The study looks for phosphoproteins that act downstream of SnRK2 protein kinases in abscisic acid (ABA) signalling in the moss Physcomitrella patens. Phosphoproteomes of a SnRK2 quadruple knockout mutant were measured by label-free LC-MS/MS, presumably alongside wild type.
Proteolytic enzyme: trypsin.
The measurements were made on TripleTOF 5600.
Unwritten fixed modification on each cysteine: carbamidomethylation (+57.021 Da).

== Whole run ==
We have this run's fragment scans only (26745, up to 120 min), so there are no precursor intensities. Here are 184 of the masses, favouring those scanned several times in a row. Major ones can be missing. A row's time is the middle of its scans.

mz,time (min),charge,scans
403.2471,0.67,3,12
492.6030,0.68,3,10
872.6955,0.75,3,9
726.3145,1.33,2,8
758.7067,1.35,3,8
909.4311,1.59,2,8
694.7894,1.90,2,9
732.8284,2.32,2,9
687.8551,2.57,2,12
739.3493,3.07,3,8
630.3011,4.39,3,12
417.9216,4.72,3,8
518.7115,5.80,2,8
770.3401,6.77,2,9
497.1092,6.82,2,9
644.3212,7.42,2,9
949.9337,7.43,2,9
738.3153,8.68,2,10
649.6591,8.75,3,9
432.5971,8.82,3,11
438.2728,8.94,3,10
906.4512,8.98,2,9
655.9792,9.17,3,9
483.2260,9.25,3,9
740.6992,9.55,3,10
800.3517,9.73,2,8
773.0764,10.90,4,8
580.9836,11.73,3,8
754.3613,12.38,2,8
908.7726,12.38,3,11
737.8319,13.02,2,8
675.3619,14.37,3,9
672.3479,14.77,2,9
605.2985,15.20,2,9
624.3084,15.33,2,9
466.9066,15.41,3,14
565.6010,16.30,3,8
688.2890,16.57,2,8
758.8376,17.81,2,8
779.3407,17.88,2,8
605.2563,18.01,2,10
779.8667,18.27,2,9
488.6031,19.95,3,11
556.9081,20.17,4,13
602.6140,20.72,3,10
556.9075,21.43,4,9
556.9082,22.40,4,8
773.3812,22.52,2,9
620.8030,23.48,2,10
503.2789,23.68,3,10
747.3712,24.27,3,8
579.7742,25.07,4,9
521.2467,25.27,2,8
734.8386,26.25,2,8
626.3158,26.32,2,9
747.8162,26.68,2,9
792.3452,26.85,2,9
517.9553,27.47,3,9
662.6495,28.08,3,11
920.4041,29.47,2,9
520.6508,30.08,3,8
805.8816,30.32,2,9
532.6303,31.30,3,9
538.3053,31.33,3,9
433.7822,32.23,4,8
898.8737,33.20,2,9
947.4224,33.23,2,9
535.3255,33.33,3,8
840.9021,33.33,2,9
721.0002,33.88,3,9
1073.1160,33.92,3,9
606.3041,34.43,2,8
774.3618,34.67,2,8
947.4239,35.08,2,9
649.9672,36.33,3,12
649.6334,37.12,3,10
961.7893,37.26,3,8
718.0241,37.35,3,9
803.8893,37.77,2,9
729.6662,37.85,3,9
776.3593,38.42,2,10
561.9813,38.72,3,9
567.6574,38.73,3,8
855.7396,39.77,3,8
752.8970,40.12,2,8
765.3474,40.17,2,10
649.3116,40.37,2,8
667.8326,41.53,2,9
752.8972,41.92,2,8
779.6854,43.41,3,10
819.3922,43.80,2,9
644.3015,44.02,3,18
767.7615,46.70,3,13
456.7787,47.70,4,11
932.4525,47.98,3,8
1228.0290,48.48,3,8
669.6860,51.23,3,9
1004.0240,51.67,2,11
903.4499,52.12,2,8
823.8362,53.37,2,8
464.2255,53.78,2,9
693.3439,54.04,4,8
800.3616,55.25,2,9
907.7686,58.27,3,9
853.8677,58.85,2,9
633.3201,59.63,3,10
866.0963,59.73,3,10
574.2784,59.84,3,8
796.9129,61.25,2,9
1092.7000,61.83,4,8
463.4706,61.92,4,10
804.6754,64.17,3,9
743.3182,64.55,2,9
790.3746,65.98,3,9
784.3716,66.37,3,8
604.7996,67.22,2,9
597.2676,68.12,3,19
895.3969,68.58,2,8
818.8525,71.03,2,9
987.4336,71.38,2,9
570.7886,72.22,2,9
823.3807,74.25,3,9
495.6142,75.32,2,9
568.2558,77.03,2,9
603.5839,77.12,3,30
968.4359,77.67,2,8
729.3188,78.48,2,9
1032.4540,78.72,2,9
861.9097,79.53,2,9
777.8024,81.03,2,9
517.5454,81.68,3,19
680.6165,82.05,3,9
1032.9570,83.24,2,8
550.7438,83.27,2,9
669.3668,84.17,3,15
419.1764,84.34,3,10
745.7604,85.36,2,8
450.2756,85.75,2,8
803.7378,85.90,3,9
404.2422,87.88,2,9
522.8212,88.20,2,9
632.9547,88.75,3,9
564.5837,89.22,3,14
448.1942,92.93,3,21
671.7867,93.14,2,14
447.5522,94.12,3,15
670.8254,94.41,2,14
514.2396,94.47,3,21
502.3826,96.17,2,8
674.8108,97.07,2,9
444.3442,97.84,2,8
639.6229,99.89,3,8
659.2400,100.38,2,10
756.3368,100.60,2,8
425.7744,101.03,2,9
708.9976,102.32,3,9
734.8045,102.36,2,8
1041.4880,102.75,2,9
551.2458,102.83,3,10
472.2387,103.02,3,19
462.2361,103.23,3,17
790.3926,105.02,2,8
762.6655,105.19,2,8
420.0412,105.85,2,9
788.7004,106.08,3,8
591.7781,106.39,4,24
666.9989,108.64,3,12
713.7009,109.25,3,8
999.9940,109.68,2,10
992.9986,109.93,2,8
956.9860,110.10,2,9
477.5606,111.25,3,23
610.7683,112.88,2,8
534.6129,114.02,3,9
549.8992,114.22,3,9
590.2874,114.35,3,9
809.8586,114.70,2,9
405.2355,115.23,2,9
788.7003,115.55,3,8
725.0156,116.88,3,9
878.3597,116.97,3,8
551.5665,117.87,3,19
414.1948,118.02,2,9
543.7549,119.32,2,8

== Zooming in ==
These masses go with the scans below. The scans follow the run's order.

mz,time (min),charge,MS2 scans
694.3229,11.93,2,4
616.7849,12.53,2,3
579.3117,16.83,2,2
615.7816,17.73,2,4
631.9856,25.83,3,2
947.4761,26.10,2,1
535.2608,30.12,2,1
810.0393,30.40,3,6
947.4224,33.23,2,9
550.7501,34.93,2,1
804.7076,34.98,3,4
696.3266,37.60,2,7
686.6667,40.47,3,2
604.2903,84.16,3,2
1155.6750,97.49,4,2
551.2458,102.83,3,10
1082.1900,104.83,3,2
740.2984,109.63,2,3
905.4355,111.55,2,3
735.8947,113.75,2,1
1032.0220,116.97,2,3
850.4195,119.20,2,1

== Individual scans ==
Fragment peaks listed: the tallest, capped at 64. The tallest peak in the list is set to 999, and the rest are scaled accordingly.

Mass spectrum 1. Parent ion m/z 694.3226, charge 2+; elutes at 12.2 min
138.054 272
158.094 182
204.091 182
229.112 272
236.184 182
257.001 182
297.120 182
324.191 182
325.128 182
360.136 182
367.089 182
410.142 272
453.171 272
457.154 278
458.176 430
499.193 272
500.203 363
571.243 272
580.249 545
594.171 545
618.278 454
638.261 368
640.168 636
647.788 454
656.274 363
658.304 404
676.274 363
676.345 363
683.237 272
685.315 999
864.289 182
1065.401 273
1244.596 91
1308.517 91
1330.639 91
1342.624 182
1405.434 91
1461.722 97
Marked peaks: none made
Proposed peptide: no confident match

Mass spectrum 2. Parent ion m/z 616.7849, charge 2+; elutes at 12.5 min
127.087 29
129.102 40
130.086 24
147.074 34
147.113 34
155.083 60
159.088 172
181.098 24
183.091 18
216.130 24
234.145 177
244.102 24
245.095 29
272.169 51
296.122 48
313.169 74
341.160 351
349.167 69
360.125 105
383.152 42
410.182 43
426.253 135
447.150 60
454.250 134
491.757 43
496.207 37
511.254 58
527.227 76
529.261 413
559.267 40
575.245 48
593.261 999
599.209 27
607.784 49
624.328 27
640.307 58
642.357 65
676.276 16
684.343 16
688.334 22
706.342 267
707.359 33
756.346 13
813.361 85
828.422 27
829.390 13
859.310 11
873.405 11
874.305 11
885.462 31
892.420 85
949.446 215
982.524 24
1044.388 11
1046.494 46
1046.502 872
Marked peaks:
127.087  PG-CO internal
129.102  y1-H2O+
130.086  y1-NH3+
147.113  y1+
155.083  PG internal
234.145  y2+
245.095  PM[Oxidation] internal
341.160  PGW internal
349.167  y3+
447.150  PM[Oxidation]DS internal
496.207  y4+
527.227  b5+
529.261  y5-CH4SO+
559.267  y10++
575.245  y5-H2O+
593.261  y5+
607.784  precursor-H2O++
640.307  b6+
688.334  y6-H2O+
706.342  y6+
828.422  y7-CH4SO+
892.420  y7+
949.446  y8+
1046.494  y9+
Proposed peptide: DAPGWIPM[Oxidation]DSK
Probability correct: 0.99

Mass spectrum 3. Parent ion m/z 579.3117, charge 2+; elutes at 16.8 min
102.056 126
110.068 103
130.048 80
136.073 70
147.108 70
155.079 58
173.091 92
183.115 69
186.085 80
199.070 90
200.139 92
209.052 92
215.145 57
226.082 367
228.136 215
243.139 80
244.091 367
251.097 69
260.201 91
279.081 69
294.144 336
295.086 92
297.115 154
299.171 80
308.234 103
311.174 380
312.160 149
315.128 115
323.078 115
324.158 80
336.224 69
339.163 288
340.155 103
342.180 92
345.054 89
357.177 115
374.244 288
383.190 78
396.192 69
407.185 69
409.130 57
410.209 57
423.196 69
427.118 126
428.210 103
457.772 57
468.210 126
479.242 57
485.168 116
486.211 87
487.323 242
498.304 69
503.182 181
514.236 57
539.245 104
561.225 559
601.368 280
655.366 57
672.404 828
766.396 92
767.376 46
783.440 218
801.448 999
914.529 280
Marked peaks:
102.056  a1+
186.085  AN internal
200.139  NI-CO internal
226.082  b2-H2O+
228.136  NI internal
244.091  b2+
260.201  y2+
299.171  ANL internal
315.128  EAN internal
339.163  b3-H2O+
340.155  b3-NH3+
357.177  b3+
374.244  y3+
457.772  y8++
468.210  b4-H2O+
486.211  b4+
487.323  y4+
539.245  b5-H2O+
601.368  y5+
655.366  y6-NH3+
672.404  y6+
783.440  y7-H2O+
801.448  y7+
914.529  y8+
Proposed peptide: ENIEANLNLK
Probability correct: 0.99

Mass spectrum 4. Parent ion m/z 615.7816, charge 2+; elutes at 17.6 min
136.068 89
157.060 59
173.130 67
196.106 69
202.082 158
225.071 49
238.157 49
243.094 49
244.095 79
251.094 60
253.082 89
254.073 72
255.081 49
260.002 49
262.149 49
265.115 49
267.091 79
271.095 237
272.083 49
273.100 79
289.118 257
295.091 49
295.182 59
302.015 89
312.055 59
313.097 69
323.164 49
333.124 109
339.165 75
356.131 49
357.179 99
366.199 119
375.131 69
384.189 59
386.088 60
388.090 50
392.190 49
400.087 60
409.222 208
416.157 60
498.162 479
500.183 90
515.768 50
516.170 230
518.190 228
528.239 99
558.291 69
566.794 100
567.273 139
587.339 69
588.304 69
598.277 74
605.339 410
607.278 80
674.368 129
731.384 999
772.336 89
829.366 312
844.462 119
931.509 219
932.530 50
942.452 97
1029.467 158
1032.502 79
Marked peaks:
202.082  b2+
262.149  y2+
272.083  b3-NH3+
289.118  b3+
366.199  y7-H3PO4++
384.189  b4-H2O+
392.190  y3-NH3+
409.222  y3+
528.239  b6-H3PO4+
566.794  precursor-H3PO4++
587.339  y5-H2O+
588.304  y5-NH3+
605.339  y5+
607.278  precursor-NH3++
674.368  y6-H3PO4+
731.384  y7-H3PO4+
772.336  y6+
829.366  y7+
844.462  y8-H3PO4+
931.509  y9-H3PO4+
942.452  y8+
1029.467  y9+
Proposed peptide: SNSLGS[Phospho]PVFSR
Probability correct: 0.99

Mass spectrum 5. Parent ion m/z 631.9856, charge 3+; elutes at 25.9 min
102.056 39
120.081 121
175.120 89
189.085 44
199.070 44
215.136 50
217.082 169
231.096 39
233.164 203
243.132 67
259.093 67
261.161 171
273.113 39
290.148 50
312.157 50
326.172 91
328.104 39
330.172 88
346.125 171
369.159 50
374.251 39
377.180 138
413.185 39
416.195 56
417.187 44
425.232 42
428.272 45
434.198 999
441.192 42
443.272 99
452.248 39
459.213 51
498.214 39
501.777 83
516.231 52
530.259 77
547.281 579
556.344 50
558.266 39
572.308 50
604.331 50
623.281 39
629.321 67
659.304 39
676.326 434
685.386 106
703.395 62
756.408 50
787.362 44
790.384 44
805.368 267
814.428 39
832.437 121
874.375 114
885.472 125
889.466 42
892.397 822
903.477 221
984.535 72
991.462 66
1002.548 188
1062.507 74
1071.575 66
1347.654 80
Marked peaks:
102.056  Imm-E
120.081  Imm-F
175.120  y1+
189.085  SE-CO internal
199.070  SE-H2O internal
217.082  SE internal
231.096  ET internal
233.164  a2+
243.132  IE internal
259.093  EE internal
261.161  b2+
290.148  y2+
346.125  SEE internal
374.251  b3+
377.180  y3+
416.195  y4-H2O+
434.198  y4+
530.259  y5-NH3+
547.281  y5+
604.331  b5+
659.304  y6-NH3+
676.326  y6+
685.386  b6-H2O+
703.395  b6+
787.362  y7-H2O+
805.368  y7+
814.428  b7-H2O+
832.437  b7+
874.375  y8-H2O+
885.472  b8-H2O+
892.397  y8+
903.477  b8+
984.535  b9-H2O+
991.462  y9+
1002.548  b9+
1062.507  y10+
1071.575  b10-H2O+
1347.654  b12+
Proposed peptide: FLIETVEAVSEEIGSDR
Probability correct: 0.99

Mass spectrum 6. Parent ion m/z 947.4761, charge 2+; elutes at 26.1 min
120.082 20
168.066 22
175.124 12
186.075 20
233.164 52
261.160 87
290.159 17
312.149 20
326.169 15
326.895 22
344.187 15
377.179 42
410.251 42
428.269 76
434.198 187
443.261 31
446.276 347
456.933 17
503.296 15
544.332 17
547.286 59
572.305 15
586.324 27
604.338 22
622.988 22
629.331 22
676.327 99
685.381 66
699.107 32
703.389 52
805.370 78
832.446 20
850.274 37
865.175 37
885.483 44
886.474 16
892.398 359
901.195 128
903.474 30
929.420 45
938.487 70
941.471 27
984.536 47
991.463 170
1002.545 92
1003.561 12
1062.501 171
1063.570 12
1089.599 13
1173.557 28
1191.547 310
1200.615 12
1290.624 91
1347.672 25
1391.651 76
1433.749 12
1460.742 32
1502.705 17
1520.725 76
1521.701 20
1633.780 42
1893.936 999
The same neutral mass as scan 5, in a different charge state and at about the same time. Recurring here: that scan's y3+, y4+, y5+, y6+, y7+, y8+, y9+ and y10+.
Marked peaks:
120.082  Imm-F
233.164  a2+
261.160  b2+
377.179  y3+
434.198  y4+
503.296  b4+
547.286  y5+
586.324  b5-H2O+
604.338  b5+
676.327  y6+
685.381  b6-H2O+
703.389  b6+
805.370  y7+
832.446  b7+
885.483  b8-H2O+
892.398  y8+
903.474  b8+
938.487  precursor-H2O++
984.536  b9-H2O+
991.463  y9+
1002.545  b9+
1062.501  y10+
1089.599  b10+
1173.557  y11-H2O+
1191.547  y11+
1200.615  b11-H2O+
1290.624  y12+
1347.672  b12+
1391.651  y13+
1460.742  b13+
1502.705  y14-H2O+
1520.725  y14+
1633.780  y15+
1893.936  precursor+
Proposed peptide: FLIETVEAVSEEIGSDR
Probability correct: 0.99

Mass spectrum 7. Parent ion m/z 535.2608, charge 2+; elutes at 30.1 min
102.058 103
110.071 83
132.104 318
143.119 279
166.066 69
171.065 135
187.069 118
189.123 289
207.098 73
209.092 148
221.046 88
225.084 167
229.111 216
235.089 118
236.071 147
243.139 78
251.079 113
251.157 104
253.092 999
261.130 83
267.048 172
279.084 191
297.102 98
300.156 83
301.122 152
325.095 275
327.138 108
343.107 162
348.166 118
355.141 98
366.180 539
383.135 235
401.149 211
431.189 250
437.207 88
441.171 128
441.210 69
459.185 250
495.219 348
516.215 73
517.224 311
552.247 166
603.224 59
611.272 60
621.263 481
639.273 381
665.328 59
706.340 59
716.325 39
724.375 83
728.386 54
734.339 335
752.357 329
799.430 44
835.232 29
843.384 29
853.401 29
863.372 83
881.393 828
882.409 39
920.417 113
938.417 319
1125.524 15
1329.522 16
Marked peaks:
110.071  Imm-H
132.104  y1+
187.069  EG internal
189.123  y2+
253.092  b2+
300.156  y3-H2O+
348.166  b3-H2O+
366.180  b3+
441.210  b8++
495.219  b4+
552.247  b5+
621.263  b6-H2O+
639.273  b6+
734.339  b7-H2O+
752.357  b7+
799.430  y8-H2O+
853.401  a8+
863.372  b8-H2O+
881.393  b8+
920.417  b9-H2O+
938.417  b9+
Proposed peptide: DHIEGSLEGL
Probability correct: 0.99

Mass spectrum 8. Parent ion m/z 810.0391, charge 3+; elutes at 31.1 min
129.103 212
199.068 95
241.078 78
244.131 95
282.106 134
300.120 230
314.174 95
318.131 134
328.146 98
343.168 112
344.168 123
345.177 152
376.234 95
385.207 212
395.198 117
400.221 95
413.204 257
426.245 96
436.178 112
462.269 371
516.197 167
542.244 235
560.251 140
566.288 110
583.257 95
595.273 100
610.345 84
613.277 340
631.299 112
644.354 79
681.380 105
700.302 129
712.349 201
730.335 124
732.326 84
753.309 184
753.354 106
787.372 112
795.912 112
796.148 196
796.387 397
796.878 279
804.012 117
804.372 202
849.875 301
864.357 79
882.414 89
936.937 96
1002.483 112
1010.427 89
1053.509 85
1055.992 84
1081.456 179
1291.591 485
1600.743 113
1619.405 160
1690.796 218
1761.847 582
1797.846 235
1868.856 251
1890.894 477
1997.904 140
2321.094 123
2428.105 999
Marked peaks: none made
Proposed peptide: unidentified

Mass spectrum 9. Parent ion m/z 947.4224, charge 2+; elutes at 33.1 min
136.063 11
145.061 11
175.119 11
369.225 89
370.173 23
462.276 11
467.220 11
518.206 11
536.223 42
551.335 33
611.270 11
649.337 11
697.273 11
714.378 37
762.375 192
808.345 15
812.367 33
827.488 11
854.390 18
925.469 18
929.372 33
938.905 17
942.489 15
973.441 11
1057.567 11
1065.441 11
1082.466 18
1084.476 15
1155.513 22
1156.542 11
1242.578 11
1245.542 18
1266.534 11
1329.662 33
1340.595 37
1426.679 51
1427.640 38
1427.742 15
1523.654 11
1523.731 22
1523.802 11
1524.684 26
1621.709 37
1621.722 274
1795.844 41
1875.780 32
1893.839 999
Marked peaks:
145.061  b2+
175.119  y1+
369.225  y3+
370.173  b4+
467.220  b5+
518.206  y4-H2O+
536.223  y4+
551.335  y5-H3PO4+
611.270  b7+
762.375  y14-H3PO4++
812.367  y6+
827.488  y7-H3PO4+
925.469  y7+
938.905  precursor-NH3++
942.489  y8-H3PO4+
1065.441  b11-NH3+
1082.466  b11+
1155.513  y9+
1245.542  b12+
1266.534  y10-NH3+
1329.662  y12-H3PO4+
1340.595  y11+
1426.679  y13-H3PO4+
1427.640  y12+
1523.731  y14-H3PO4+
1524.684  y13+
1621.722  y14+
1893.839  precursor+
Proposed peptide: GSQPPSGQDDLYLS[Phospho]PPR
Probability correct: 0.99

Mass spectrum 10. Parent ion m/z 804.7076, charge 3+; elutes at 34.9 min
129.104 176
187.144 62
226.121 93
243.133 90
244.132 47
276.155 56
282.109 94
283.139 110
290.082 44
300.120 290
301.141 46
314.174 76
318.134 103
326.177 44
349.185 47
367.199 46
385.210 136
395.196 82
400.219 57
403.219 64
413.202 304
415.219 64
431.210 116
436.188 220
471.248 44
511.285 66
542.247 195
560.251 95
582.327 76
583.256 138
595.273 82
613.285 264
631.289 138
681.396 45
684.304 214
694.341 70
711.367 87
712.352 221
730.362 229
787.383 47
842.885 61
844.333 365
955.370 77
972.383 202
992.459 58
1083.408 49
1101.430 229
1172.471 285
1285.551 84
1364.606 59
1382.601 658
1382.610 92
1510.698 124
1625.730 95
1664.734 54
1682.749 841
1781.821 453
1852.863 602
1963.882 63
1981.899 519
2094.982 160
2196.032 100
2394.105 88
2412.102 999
Marked peaks:
243.133  LE internal
276.155  y2+
290.082  CE internal
300.120  b3-H2O+
318.134  b3+
400.219  VGDK internal
403.219  a4+
413.202  b4-H2O+
415.219  TLEA internal
431.210  b4+
436.188  y3+
542.247  b5-H2O+
560.251  b5+
583.256  y4+
613.285  b6-H2O+
631.289  b6+
684.304  y5+
712.352  b7-H2O+
730.362  b7+
787.383  b8+
844.333  y6+
955.370  y7-NH3+
972.383  y7+
1101.430  y8+
1172.471  y9+
1285.551  y10+
1364.606  y11-H2O+
1382.610  y11+
1510.698  y12+
1625.730  y13+
1664.734  y14-H2O+
1682.749  y14+
1781.821  y15+
1852.863  y16+
1963.882  y17-H2O+
1981.899  y17+
2094.982  y18+
2196.032  y19+
2412.102  precursor+
Proposed peptide: ESTLEAVGDKPLAEQCTFCEK
Probability correct: 0.99

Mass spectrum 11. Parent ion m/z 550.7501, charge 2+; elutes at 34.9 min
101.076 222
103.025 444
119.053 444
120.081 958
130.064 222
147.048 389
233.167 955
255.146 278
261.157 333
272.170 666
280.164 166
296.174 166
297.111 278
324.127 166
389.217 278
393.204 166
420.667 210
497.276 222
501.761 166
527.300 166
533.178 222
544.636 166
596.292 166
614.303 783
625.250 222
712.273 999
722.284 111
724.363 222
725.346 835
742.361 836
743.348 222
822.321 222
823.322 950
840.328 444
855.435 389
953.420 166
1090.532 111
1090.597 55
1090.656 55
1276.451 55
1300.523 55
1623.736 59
Marked peaks:
120.081  Imm-F
233.167  a2+
255.146  y2-NH3+
261.157  b2+
272.170  y2+
389.217  b3+
420.667  y6++
501.761  precursor-H3PO4++
614.303  y5-H3PO4+
625.250  y4+
712.273  y5+
742.361  y6-H3PO4+
822.321  y6-H2O+
823.322  y6-NH3+
840.328  y6+
855.435  y7-H3PO4+
953.420  y7+
Proposed peptide: FLQSWS[Phospho]PR
Probability correct: 0.98

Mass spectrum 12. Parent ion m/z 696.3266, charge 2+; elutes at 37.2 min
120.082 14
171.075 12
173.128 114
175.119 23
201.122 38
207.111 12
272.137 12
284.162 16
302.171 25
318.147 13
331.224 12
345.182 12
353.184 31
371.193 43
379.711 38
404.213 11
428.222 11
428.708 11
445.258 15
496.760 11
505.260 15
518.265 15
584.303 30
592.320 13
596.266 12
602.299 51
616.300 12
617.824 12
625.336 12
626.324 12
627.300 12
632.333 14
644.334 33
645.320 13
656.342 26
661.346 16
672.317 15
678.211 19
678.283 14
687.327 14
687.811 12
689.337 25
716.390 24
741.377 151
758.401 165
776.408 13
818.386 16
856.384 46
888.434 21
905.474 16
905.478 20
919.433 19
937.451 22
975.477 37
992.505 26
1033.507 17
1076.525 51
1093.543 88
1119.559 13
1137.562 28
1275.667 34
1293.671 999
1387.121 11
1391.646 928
Marked peaks:
120.082  Imm-F
173.128  a2+
175.119  y1+
201.122  b2+
284.162  b3-H2O+
302.171  b3+
331.224  y2+
371.193  b4-H2O+
379.711  y6-H3PO4++
445.258  y3+
496.760  y8-H3PO4++
518.265  b5-H2O+
592.320  y4+
596.266  y9++
661.346  y5-H3PO4+
687.327  precursor-H2O++
687.811  precursor-NH3++
758.401  y6-H3PO4+
856.384  y6+
905.474  y7-H3PO4+
992.505  y8-H3PO4+
1093.543  y9-H3PO4+
1119.559  b10-H3PO4+
1391.646  precursor+
Proposed peptide: SITSFPS[Phospho]FNRR
Probability correct: 0.99

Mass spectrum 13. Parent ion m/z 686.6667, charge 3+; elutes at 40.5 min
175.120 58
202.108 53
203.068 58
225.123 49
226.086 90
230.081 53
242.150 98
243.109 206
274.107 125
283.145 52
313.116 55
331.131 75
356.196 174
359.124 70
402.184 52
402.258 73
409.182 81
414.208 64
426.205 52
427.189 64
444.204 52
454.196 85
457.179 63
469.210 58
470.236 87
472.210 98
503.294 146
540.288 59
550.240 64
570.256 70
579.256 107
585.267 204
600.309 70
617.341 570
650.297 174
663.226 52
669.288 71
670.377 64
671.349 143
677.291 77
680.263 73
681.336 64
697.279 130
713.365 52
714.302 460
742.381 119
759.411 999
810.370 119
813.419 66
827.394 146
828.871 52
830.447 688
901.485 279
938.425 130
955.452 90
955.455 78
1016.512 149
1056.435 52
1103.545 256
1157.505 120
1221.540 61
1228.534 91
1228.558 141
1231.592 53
Marked peaks:
175.120  y1+
203.068  SD internal
226.086  b2-NH3+
242.150  QL internal
243.109  b2+
356.196  b3+
470.236  b4+
503.294  y4+
585.267  b5+
600.309  y5-NH3+
617.341  y5+
671.349  y6-NH3+
697.279  b6-NH3+
714.302  b6+
742.381  y7-NH3+
759.411  y7+
810.370  b7-NH3+
813.419  y8-NH3+
827.394  b7+
830.447  y8+
901.485  y9+
938.425  b8-NH3+
955.452  b8+
1016.512  y10+
1103.545  y11+
1157.505  b10+
1228.534  b11+
1231.592  y12+
Proposed peptide: NQLNDELQSDAAAANTNIR
Probability correct: 0.99

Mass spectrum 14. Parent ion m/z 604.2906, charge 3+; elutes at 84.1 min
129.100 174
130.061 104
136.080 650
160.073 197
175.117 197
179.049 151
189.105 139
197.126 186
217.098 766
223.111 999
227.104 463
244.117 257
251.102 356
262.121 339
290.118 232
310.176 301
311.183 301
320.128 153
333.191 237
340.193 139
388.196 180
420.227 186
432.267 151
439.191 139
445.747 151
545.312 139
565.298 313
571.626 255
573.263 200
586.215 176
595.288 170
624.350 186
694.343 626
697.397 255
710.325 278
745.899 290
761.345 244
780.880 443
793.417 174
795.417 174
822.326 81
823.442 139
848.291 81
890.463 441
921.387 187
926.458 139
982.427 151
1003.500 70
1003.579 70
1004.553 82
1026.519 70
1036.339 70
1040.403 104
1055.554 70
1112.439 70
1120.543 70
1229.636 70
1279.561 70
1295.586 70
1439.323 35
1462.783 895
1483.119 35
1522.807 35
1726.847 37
Marked peaks:
175.117  y1+
197.126  PV internal
223.111  a2+
251.102  b2+
320.128  b3-H3PO4+
420.227  y3-NH3+
445.747  y7++
565.298  y4+
571.626  precursor-H3PO4+++
694.343  y5+
697.397  y11++
710.325  b6-H3PO4+
780.880  y12++
793.417  y6+
890.463  y7+
921.387  b7+
1462.783  y12-H3PO4+
Proposed peptide: SYS[Phospho]FSRLPVEQYVR
Probability correct: 0.50
Competing matches: SYSFS[Phospho]RLPVEQYVR - 0.50

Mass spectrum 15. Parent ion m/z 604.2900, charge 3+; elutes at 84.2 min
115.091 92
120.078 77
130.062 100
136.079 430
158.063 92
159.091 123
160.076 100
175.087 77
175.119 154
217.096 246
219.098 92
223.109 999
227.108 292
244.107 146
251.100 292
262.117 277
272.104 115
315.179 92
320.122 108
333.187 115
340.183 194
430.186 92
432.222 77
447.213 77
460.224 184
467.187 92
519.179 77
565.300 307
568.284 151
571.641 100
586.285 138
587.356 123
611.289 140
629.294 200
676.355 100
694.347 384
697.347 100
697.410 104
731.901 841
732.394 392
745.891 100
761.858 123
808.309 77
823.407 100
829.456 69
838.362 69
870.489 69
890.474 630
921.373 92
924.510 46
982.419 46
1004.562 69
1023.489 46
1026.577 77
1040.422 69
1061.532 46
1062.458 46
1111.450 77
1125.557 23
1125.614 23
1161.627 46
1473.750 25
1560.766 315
Marked peaks:
120.078  Imm-F
136.079  Imm-Y
175.119  y1+
223.109  a2+
251.100  b2+
320.122  b3-H3PO4+
467.187  b4-H3PO4+
565.300  y4+
571.641  precursor-H3PO4+++
694.347  y5+
731.901  y12-H3PO4++
808.309  b6+
823.407  b7-H3PO4+
890.474  y7+
921.373  b7+
1560.766  y12+
Proposed peptide: SYS[Phospho]FSRLPVEQYVR
Probability correct: 0.70
Competing matches: SYSFS[Phospho]RLPVEQYVR - 0.30

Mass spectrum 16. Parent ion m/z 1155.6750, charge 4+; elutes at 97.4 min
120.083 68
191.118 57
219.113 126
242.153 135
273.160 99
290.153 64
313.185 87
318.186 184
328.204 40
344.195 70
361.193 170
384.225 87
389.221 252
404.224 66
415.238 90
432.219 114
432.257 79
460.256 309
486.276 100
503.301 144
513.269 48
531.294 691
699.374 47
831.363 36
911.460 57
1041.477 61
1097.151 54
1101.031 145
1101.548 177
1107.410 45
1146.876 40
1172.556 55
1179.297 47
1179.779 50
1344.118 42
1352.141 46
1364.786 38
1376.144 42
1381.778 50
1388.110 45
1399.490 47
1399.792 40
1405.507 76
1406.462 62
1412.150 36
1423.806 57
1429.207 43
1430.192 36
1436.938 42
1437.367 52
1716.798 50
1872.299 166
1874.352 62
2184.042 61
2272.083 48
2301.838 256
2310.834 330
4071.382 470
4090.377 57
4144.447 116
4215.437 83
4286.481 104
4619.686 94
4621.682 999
Marked peaks: none made
Proposed peptide: none found

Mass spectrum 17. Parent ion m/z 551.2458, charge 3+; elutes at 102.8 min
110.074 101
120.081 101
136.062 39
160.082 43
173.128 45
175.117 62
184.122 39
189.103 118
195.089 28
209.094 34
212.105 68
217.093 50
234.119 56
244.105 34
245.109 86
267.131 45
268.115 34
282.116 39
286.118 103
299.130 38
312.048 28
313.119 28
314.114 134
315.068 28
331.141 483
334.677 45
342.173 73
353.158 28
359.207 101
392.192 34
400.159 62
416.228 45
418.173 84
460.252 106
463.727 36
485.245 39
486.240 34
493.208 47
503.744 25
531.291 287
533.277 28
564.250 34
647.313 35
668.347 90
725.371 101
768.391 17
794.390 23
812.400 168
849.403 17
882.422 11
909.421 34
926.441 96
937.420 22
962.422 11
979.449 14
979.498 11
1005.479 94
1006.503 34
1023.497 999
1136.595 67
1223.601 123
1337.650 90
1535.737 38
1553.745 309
Marked peaks:
110.074  Imm-H
120.081  Imm-F
175.117  y1+
195.089  GH internal
212.105  PN internal
217.093  b2-H3PO4+
315.068  b2+
331.141  b3-H3PO4+
334.677  y6++
342.173  y3-NH3+
353.158  SGHA internal
359.207  y3+
418.173  b4-H3PO4+
460.252  y4+
463.727  y9++
503.744  y10-NH3++
531.291  y5+
564.250  PNSGHA internal
668.347  y6+
725.371  y7+
794.390  y8-H2O+
812.400  y8+
909.421  y9-NH3+
926.441  y9+
1005.479  y10-H2O+
1023.497  y10+
1136.595  y11+
1223.601  y12+
1337.650  y13+
Proposed peptide: S[Phospho]FNSLPNSGHATPSR
Probability correct: 0.99

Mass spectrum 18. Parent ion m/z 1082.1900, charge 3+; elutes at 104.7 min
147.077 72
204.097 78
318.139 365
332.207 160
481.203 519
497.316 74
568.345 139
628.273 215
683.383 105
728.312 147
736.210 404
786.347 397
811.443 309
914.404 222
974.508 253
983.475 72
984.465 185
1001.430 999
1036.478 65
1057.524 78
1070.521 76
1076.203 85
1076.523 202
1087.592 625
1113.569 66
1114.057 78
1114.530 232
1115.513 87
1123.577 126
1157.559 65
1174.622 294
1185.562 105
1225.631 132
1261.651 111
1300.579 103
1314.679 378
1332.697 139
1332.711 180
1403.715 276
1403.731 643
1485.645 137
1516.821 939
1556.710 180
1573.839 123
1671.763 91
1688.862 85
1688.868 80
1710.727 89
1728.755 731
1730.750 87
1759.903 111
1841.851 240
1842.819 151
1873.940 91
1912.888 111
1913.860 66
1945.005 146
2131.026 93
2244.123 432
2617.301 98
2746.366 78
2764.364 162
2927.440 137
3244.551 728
Marked peaks:
147.077  y1+
204.097  y2+
318.139  y4+
481.203  y5+
497.316  b4+
628.273  y6+
683.383  b6+
786.347  y8+
811.443  b7+
914.404  y9+
974.508  b8+
1001.430  y10+
1057.524  b21-NH3++
1076.203  precursor-H2O+++
1076.523  precursor-NH3+++
1087.592  b9+
1113.569  b22-H2O++
1114.057  b22-NH3++
1114.530  y11+
1157.559  b23-NH3++
1174.622  b10+
1185.562  y12+
1261.651  b11+
1300.579  y13+
1314.679  b12-H2O+
1332.697  b12+
1403.731  b13+
1485.645  y15+
1516.821  b14+
1556.710  y16+
1573.839  b15+
1688.862  b16+
1710.727  y18-H2O+
1728.755  y18+
1759.903  b17+
1841.851  y19+
1873.940  b18+
1912.888  y20+
1945.005  b19+
2131.026  b21+
2244.123  b22+
2617.301  b26+
2746.366  b27-H2O+
2764.364  b27+
2927.440  b28+
3244.551  precursor+
Proposed peptide: RVQLADQYLSSAALGDANADAISQGTFYGGGQ
Probability correct: 0.99

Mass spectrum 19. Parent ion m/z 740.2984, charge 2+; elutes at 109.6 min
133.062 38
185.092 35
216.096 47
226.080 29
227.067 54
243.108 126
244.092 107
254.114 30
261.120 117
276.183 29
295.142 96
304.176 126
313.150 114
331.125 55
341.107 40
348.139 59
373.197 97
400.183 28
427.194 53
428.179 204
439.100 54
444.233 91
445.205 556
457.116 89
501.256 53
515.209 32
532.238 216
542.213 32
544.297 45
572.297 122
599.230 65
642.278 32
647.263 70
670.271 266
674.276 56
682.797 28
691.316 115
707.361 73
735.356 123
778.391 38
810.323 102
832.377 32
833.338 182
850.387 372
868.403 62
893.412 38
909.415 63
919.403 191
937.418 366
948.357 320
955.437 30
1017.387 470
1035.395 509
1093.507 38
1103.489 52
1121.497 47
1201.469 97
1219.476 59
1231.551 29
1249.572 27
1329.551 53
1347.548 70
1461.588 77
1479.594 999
Marked peaks:
133.062  y1+
185.092  SP internal
216.096  SQ internal
243.108  y2-H2O+
244.092  y2-NH3+
261.120  y2+
276.183  a2+
295.142  PSQ-H2O internal
304.176  b2+
313.150  PSQ internal
331.125  y3-NH3+
373.197  b3-H3PO4+
400.183  SPSQ internal
427.194  y4-H2O+
428.179  y4-NH3+
444.233  b4-H3PO4+
445.205  y4+
501.256  b5-H3PO4+
515.209  y5-NH3+
532.238  y5+
542.213  b4+
572.297  b6-H3PO4+
599.230  b5+
642.278  a6+
647.263  y6+
670.271  b6+
674.276  b12++
691.316  precursor-H3PO4++
735.356  b7-H3PO4+
810.323  y7+
833.338  b7+
850.387  b8-H3PO4+
937.418  b9-H3PO4+
948.357  b8+
1017.387  b9-H2O+
1035.395  b9+
1121.497  b11-H3PO4+
1201.469  b11-H2O+
1219.476  b11+
1249.572  b12-H3PO4+
1329.551  b12-H2O+
1347.548  b12+
1479.594  precursor+
Proposed peptide: RFS[Phospho]AGAYDSPSQN
Probability correct: 0.99

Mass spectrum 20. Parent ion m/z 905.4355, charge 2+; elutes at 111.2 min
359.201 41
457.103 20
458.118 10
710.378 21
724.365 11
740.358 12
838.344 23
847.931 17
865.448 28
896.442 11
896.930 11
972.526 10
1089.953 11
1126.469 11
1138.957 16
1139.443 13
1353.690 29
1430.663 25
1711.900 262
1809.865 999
Marked peaks:
359.201  y3+
740.358  y7-H3PO4+
838.344  y7+
896.442  precursor-H2O++
896.930  precursor-NH3++
972.526  b9+
1353.690  b13-H3PO4+
1809.865  precursor+
Proposed peptide: VAFQEAAVRPSQS[Phospho]PSR
Probability correct: 0.50
Competing matches: VAFQEAAVRPS[Phospho]QSPSR - 0.10

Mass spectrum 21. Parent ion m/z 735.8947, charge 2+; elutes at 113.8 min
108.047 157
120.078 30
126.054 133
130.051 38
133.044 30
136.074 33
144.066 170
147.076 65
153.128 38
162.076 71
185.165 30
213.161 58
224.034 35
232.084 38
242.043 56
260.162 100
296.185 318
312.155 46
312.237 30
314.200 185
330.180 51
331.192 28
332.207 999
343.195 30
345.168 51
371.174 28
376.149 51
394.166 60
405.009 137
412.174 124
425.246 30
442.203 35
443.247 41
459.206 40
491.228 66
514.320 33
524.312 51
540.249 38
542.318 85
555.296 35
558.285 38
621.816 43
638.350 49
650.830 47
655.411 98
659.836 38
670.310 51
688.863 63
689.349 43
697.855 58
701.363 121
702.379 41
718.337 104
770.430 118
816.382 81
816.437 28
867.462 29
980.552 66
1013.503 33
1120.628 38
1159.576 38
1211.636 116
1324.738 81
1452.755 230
Marked peaks:
130.051  y1-NH3+
133.044  Imm-C(cam)
147.076  y1+
185.165  a2+
213.161  b2+
260.162  y2+
331.192  y3+
371.174  PIC internal
443.247  IVTE internal
459.206  TEID internal
491.228  y4+
514.320  a5+
524.312  b5-H2O+
542.318  b5+
555.296  PICAL internal
655.411  b6+
701.363  y6+
770.430  b7+
816.382  y7+
980.552  b9+
1159.576  y10+
1211.636  b11+
1324.738  b12+
Proposed peptide: VIVTEIDPICALQ
Probability correct: 0.99

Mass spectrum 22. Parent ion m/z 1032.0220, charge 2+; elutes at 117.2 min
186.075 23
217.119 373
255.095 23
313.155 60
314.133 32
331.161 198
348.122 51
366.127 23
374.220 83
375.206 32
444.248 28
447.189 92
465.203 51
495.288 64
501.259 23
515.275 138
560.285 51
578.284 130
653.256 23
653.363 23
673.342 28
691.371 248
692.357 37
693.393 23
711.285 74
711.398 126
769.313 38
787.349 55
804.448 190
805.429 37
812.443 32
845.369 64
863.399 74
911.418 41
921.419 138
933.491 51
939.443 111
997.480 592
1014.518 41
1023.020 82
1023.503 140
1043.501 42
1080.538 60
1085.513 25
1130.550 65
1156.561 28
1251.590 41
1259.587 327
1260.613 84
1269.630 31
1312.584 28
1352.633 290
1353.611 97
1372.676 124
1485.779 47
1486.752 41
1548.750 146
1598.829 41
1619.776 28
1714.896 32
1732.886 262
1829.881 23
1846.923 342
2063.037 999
Marked peaks:
217.119  y2+
313.155  y3-H2O+
314.133  y3-NH3+
331.161  y3+
348.122  b3-H2O+
366.127  b3+
444.248  y4+
447.189  b4-H2O+
465.203  b4+
495.288  PVALN internal
515.275  y5+
578.284  b5+
691.371  b6+
693.393  y7-H2O+
711.398  y7+
804.448  b7+
812.443  y8+
933.491  b8+
1023.020  precursor-H2O++
1023.503  precursor-NH3++
1080.538  b9+
1130.550  y11+
1251.590  b11+
1259.587  y12+
1352.633  b12+
1372.676  y13+
1485.779  y14+
1548.750  b14+
1598.829  y15+
1619.776  b15+
1714.896  b16-H2O+
1732.886  b16+
1829.881  b17-NH3+
1846.923  b17+
2063.037  precursor+
Proposed peptide: DYSVILIEM[Oxidation]GNTPVALNPT
Probability correct: 0.99

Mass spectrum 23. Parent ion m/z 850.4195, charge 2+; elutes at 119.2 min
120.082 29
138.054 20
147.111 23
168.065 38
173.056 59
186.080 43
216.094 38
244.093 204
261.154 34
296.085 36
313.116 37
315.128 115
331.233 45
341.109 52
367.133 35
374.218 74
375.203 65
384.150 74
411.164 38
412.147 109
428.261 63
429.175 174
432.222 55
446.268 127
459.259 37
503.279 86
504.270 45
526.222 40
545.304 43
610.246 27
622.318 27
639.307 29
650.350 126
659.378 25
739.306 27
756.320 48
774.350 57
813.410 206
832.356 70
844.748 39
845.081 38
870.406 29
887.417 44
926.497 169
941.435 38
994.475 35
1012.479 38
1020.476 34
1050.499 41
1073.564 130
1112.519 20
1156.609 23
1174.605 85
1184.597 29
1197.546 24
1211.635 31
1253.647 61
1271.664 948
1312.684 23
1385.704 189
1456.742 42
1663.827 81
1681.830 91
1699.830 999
Marked peaks:
120.082  Imm-F
147.111  y1+
173.056  b2+
216.094  a3+
244.093  b3+
315.128  b4+
331.233  y3+
411.164  b5-H2O+
412.147  b5-NH3+
429.175  b5+
446.268  y4+
459.259  PTFL internal
503.279  y5+
526.222  b6+
610.246  b7-NH3+
622.318  PTFLY internal
650.350  y6+
756.320  b8-H2O+
774.350  b8+
813.410  y7+
870.406  b9-NH3+
887.417  b9+
926.497  y8+
1050.499  b10+
1073.564  y9+
1156.609  y10-H2O+
1174.605  y10+
1197.546  b11+
1253.647  y11-H2O+
1271.664  y11+
1385.704  y12+
1456.742  y13+
1699.830  precursor+
Proposed peptide: DGAANPTFLYFGDALK
Probability correct: 0.99

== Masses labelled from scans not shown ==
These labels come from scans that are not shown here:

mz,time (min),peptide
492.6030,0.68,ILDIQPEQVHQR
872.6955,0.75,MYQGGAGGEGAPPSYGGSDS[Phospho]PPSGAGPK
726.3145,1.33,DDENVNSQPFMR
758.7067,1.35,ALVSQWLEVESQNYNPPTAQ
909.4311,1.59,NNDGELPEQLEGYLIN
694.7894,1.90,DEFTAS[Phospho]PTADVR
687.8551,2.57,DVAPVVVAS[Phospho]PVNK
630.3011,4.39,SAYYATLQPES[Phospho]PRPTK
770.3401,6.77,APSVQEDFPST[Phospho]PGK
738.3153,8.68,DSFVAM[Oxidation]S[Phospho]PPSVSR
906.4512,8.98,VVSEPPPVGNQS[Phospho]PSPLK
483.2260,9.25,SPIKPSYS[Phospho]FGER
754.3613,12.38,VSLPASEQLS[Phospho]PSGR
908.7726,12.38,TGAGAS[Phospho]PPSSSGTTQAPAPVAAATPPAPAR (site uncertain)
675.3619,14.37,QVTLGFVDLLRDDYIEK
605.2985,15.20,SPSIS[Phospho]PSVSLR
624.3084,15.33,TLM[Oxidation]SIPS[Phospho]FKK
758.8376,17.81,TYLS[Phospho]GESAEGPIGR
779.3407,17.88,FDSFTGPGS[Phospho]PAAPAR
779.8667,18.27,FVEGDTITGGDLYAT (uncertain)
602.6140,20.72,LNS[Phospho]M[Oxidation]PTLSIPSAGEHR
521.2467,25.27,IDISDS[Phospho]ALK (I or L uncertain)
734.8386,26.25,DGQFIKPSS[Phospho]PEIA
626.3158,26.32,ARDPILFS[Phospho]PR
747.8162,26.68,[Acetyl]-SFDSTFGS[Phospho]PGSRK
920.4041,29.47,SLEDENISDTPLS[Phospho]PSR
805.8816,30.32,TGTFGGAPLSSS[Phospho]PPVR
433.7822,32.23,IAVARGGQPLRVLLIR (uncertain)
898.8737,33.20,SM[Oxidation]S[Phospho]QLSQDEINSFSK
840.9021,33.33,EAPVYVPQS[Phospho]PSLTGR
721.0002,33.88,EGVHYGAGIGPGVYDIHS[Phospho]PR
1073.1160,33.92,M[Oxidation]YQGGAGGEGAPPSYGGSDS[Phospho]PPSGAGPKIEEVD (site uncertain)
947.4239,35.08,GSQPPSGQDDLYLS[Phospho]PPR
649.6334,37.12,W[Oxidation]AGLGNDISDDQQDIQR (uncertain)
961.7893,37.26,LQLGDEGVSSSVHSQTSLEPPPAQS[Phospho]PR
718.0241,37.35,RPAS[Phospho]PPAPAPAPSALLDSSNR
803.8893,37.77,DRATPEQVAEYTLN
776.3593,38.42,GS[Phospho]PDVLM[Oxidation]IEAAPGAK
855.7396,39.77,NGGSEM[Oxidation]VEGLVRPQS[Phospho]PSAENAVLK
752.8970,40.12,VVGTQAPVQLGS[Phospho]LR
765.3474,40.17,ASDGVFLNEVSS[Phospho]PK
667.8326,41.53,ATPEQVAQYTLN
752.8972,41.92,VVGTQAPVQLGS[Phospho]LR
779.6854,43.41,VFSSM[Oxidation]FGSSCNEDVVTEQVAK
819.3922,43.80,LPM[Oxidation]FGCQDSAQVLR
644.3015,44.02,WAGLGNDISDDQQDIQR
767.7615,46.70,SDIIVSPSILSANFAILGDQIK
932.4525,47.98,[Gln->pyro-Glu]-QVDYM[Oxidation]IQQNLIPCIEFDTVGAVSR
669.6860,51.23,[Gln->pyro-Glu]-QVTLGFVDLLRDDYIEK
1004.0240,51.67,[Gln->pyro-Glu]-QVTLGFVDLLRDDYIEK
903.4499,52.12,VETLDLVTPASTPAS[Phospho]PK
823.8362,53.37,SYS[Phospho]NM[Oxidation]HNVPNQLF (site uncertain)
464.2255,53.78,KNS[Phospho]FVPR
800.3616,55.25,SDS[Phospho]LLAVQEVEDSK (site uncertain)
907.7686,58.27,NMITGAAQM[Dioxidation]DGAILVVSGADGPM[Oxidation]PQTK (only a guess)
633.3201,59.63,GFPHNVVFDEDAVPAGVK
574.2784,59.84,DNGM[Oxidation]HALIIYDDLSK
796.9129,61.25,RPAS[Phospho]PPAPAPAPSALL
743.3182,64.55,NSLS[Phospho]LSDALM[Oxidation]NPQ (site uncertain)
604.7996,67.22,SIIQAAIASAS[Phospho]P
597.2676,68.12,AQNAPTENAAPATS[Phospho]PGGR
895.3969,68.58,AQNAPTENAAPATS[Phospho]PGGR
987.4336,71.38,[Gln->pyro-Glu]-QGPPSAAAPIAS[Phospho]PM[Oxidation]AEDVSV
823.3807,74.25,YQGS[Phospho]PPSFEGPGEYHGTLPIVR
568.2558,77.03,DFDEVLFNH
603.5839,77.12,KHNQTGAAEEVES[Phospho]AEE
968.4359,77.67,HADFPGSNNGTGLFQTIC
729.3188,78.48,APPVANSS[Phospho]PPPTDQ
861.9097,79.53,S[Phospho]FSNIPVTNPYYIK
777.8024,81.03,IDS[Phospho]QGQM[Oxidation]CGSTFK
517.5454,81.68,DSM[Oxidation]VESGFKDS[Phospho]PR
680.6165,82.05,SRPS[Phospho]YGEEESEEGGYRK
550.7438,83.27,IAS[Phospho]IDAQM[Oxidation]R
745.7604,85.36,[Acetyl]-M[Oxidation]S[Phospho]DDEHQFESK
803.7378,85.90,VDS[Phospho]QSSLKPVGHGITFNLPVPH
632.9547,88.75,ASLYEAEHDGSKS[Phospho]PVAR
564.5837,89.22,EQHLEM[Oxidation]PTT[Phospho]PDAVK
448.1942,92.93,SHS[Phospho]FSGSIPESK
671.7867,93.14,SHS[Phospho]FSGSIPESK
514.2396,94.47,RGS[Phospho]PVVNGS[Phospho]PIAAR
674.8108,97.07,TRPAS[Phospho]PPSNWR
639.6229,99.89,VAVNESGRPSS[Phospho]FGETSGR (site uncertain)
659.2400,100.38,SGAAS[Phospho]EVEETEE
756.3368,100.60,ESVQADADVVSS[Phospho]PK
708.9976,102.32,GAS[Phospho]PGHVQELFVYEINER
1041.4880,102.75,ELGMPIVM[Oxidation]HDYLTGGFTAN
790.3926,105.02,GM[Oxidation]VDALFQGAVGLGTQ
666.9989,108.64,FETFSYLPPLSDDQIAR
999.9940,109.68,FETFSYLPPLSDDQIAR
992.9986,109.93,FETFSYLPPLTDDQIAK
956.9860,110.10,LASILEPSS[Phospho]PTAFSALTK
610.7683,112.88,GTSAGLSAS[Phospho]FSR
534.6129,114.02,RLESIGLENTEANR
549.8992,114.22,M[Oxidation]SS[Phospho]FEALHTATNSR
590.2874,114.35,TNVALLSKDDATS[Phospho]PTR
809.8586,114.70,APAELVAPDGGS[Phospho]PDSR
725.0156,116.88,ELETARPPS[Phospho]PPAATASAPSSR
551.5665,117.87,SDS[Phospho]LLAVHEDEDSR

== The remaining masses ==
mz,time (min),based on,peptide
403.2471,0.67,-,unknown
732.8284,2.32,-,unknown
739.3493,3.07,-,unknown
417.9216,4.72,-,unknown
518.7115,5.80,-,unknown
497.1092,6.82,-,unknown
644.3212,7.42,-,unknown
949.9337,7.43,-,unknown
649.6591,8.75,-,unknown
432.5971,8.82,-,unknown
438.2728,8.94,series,"probably a PEG-type polymer or detergent, in a series with steps of C2H4O"
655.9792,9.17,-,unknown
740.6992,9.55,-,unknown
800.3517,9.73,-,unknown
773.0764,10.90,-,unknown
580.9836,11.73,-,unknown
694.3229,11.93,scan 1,unknown
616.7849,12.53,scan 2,DAPGWIPM[Oxidation]DSK
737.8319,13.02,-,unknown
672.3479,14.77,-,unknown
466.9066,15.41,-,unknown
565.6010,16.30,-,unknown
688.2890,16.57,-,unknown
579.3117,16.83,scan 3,ENIEANLNLK
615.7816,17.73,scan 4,SNSLGS[Phospho]PVFSR
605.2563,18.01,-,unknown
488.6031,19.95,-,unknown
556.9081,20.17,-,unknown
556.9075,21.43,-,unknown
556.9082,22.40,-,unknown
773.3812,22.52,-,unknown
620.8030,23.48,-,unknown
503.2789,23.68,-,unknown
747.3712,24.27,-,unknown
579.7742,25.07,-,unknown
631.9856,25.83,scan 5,FLIETVEAVSEEIGSDR
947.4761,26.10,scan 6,FLIETVEAVSEEIGSDR
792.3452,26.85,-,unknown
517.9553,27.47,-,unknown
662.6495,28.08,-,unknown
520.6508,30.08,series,"probably a PEG-type polymer or detergent, in a series with steps of C2H4O"
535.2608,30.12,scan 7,DHIEGSLEGL
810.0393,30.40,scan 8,unknown
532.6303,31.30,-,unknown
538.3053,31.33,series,"probably a PEG-type polymer or detergent, in a series with steps of C2H4O"
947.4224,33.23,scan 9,GSQPPSGQDDLYLS[Phospho]PPR
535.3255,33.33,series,"probably a PEG-type polymer or detergent, in a series with steps of C2H4O"
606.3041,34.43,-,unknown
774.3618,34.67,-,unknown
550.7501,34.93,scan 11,FLQSWS[Phospho]PR
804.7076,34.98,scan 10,ESTLEAVGDKPLAEQCTFCEK
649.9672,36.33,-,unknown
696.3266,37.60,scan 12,SITSFPS[Phospho]FNRR
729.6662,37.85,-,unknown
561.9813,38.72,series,"probably a PEG-type polymer or detergent, in a series with steps of C2H4O"
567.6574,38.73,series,"probably a PEG-type polymer or detergent, in a series with steps of C2H4O"
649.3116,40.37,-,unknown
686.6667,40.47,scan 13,NQLNDELQSDAAAANTNIR
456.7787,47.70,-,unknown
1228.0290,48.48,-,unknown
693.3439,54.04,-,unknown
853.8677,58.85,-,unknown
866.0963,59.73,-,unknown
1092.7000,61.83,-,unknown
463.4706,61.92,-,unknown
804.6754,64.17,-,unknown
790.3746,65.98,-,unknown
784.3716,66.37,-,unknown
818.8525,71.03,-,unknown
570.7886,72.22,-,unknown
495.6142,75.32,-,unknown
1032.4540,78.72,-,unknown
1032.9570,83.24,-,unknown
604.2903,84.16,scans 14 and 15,SYS[Phospho]FSRLPVEQYVR (site uncertain)
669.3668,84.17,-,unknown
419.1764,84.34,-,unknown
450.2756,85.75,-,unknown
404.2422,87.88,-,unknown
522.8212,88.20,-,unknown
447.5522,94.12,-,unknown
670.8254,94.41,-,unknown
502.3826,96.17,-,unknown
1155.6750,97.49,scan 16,unknown
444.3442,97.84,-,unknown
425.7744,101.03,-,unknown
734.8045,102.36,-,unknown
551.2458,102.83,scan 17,S[Phospho]FNSLPNSGHATPSR
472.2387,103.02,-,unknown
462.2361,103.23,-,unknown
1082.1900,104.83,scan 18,RVQLADQYLSSAALGDANADAISQGTFYGGGQ
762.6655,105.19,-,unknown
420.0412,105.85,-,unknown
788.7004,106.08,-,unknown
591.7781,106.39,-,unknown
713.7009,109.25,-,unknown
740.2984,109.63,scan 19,RFS[Phospho]AGAYDSPSQN
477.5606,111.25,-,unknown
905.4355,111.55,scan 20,VAFQEAAVRPSQS[Phospho]PSR (uncertain)
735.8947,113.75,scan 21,VIVTEIDPICALQ
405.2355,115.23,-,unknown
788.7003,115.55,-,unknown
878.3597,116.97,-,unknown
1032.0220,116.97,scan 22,DYSVILIEM[Oxidation]GNTPVALNPT
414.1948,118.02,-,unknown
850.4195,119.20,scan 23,DGAANPTFLYFGDALK
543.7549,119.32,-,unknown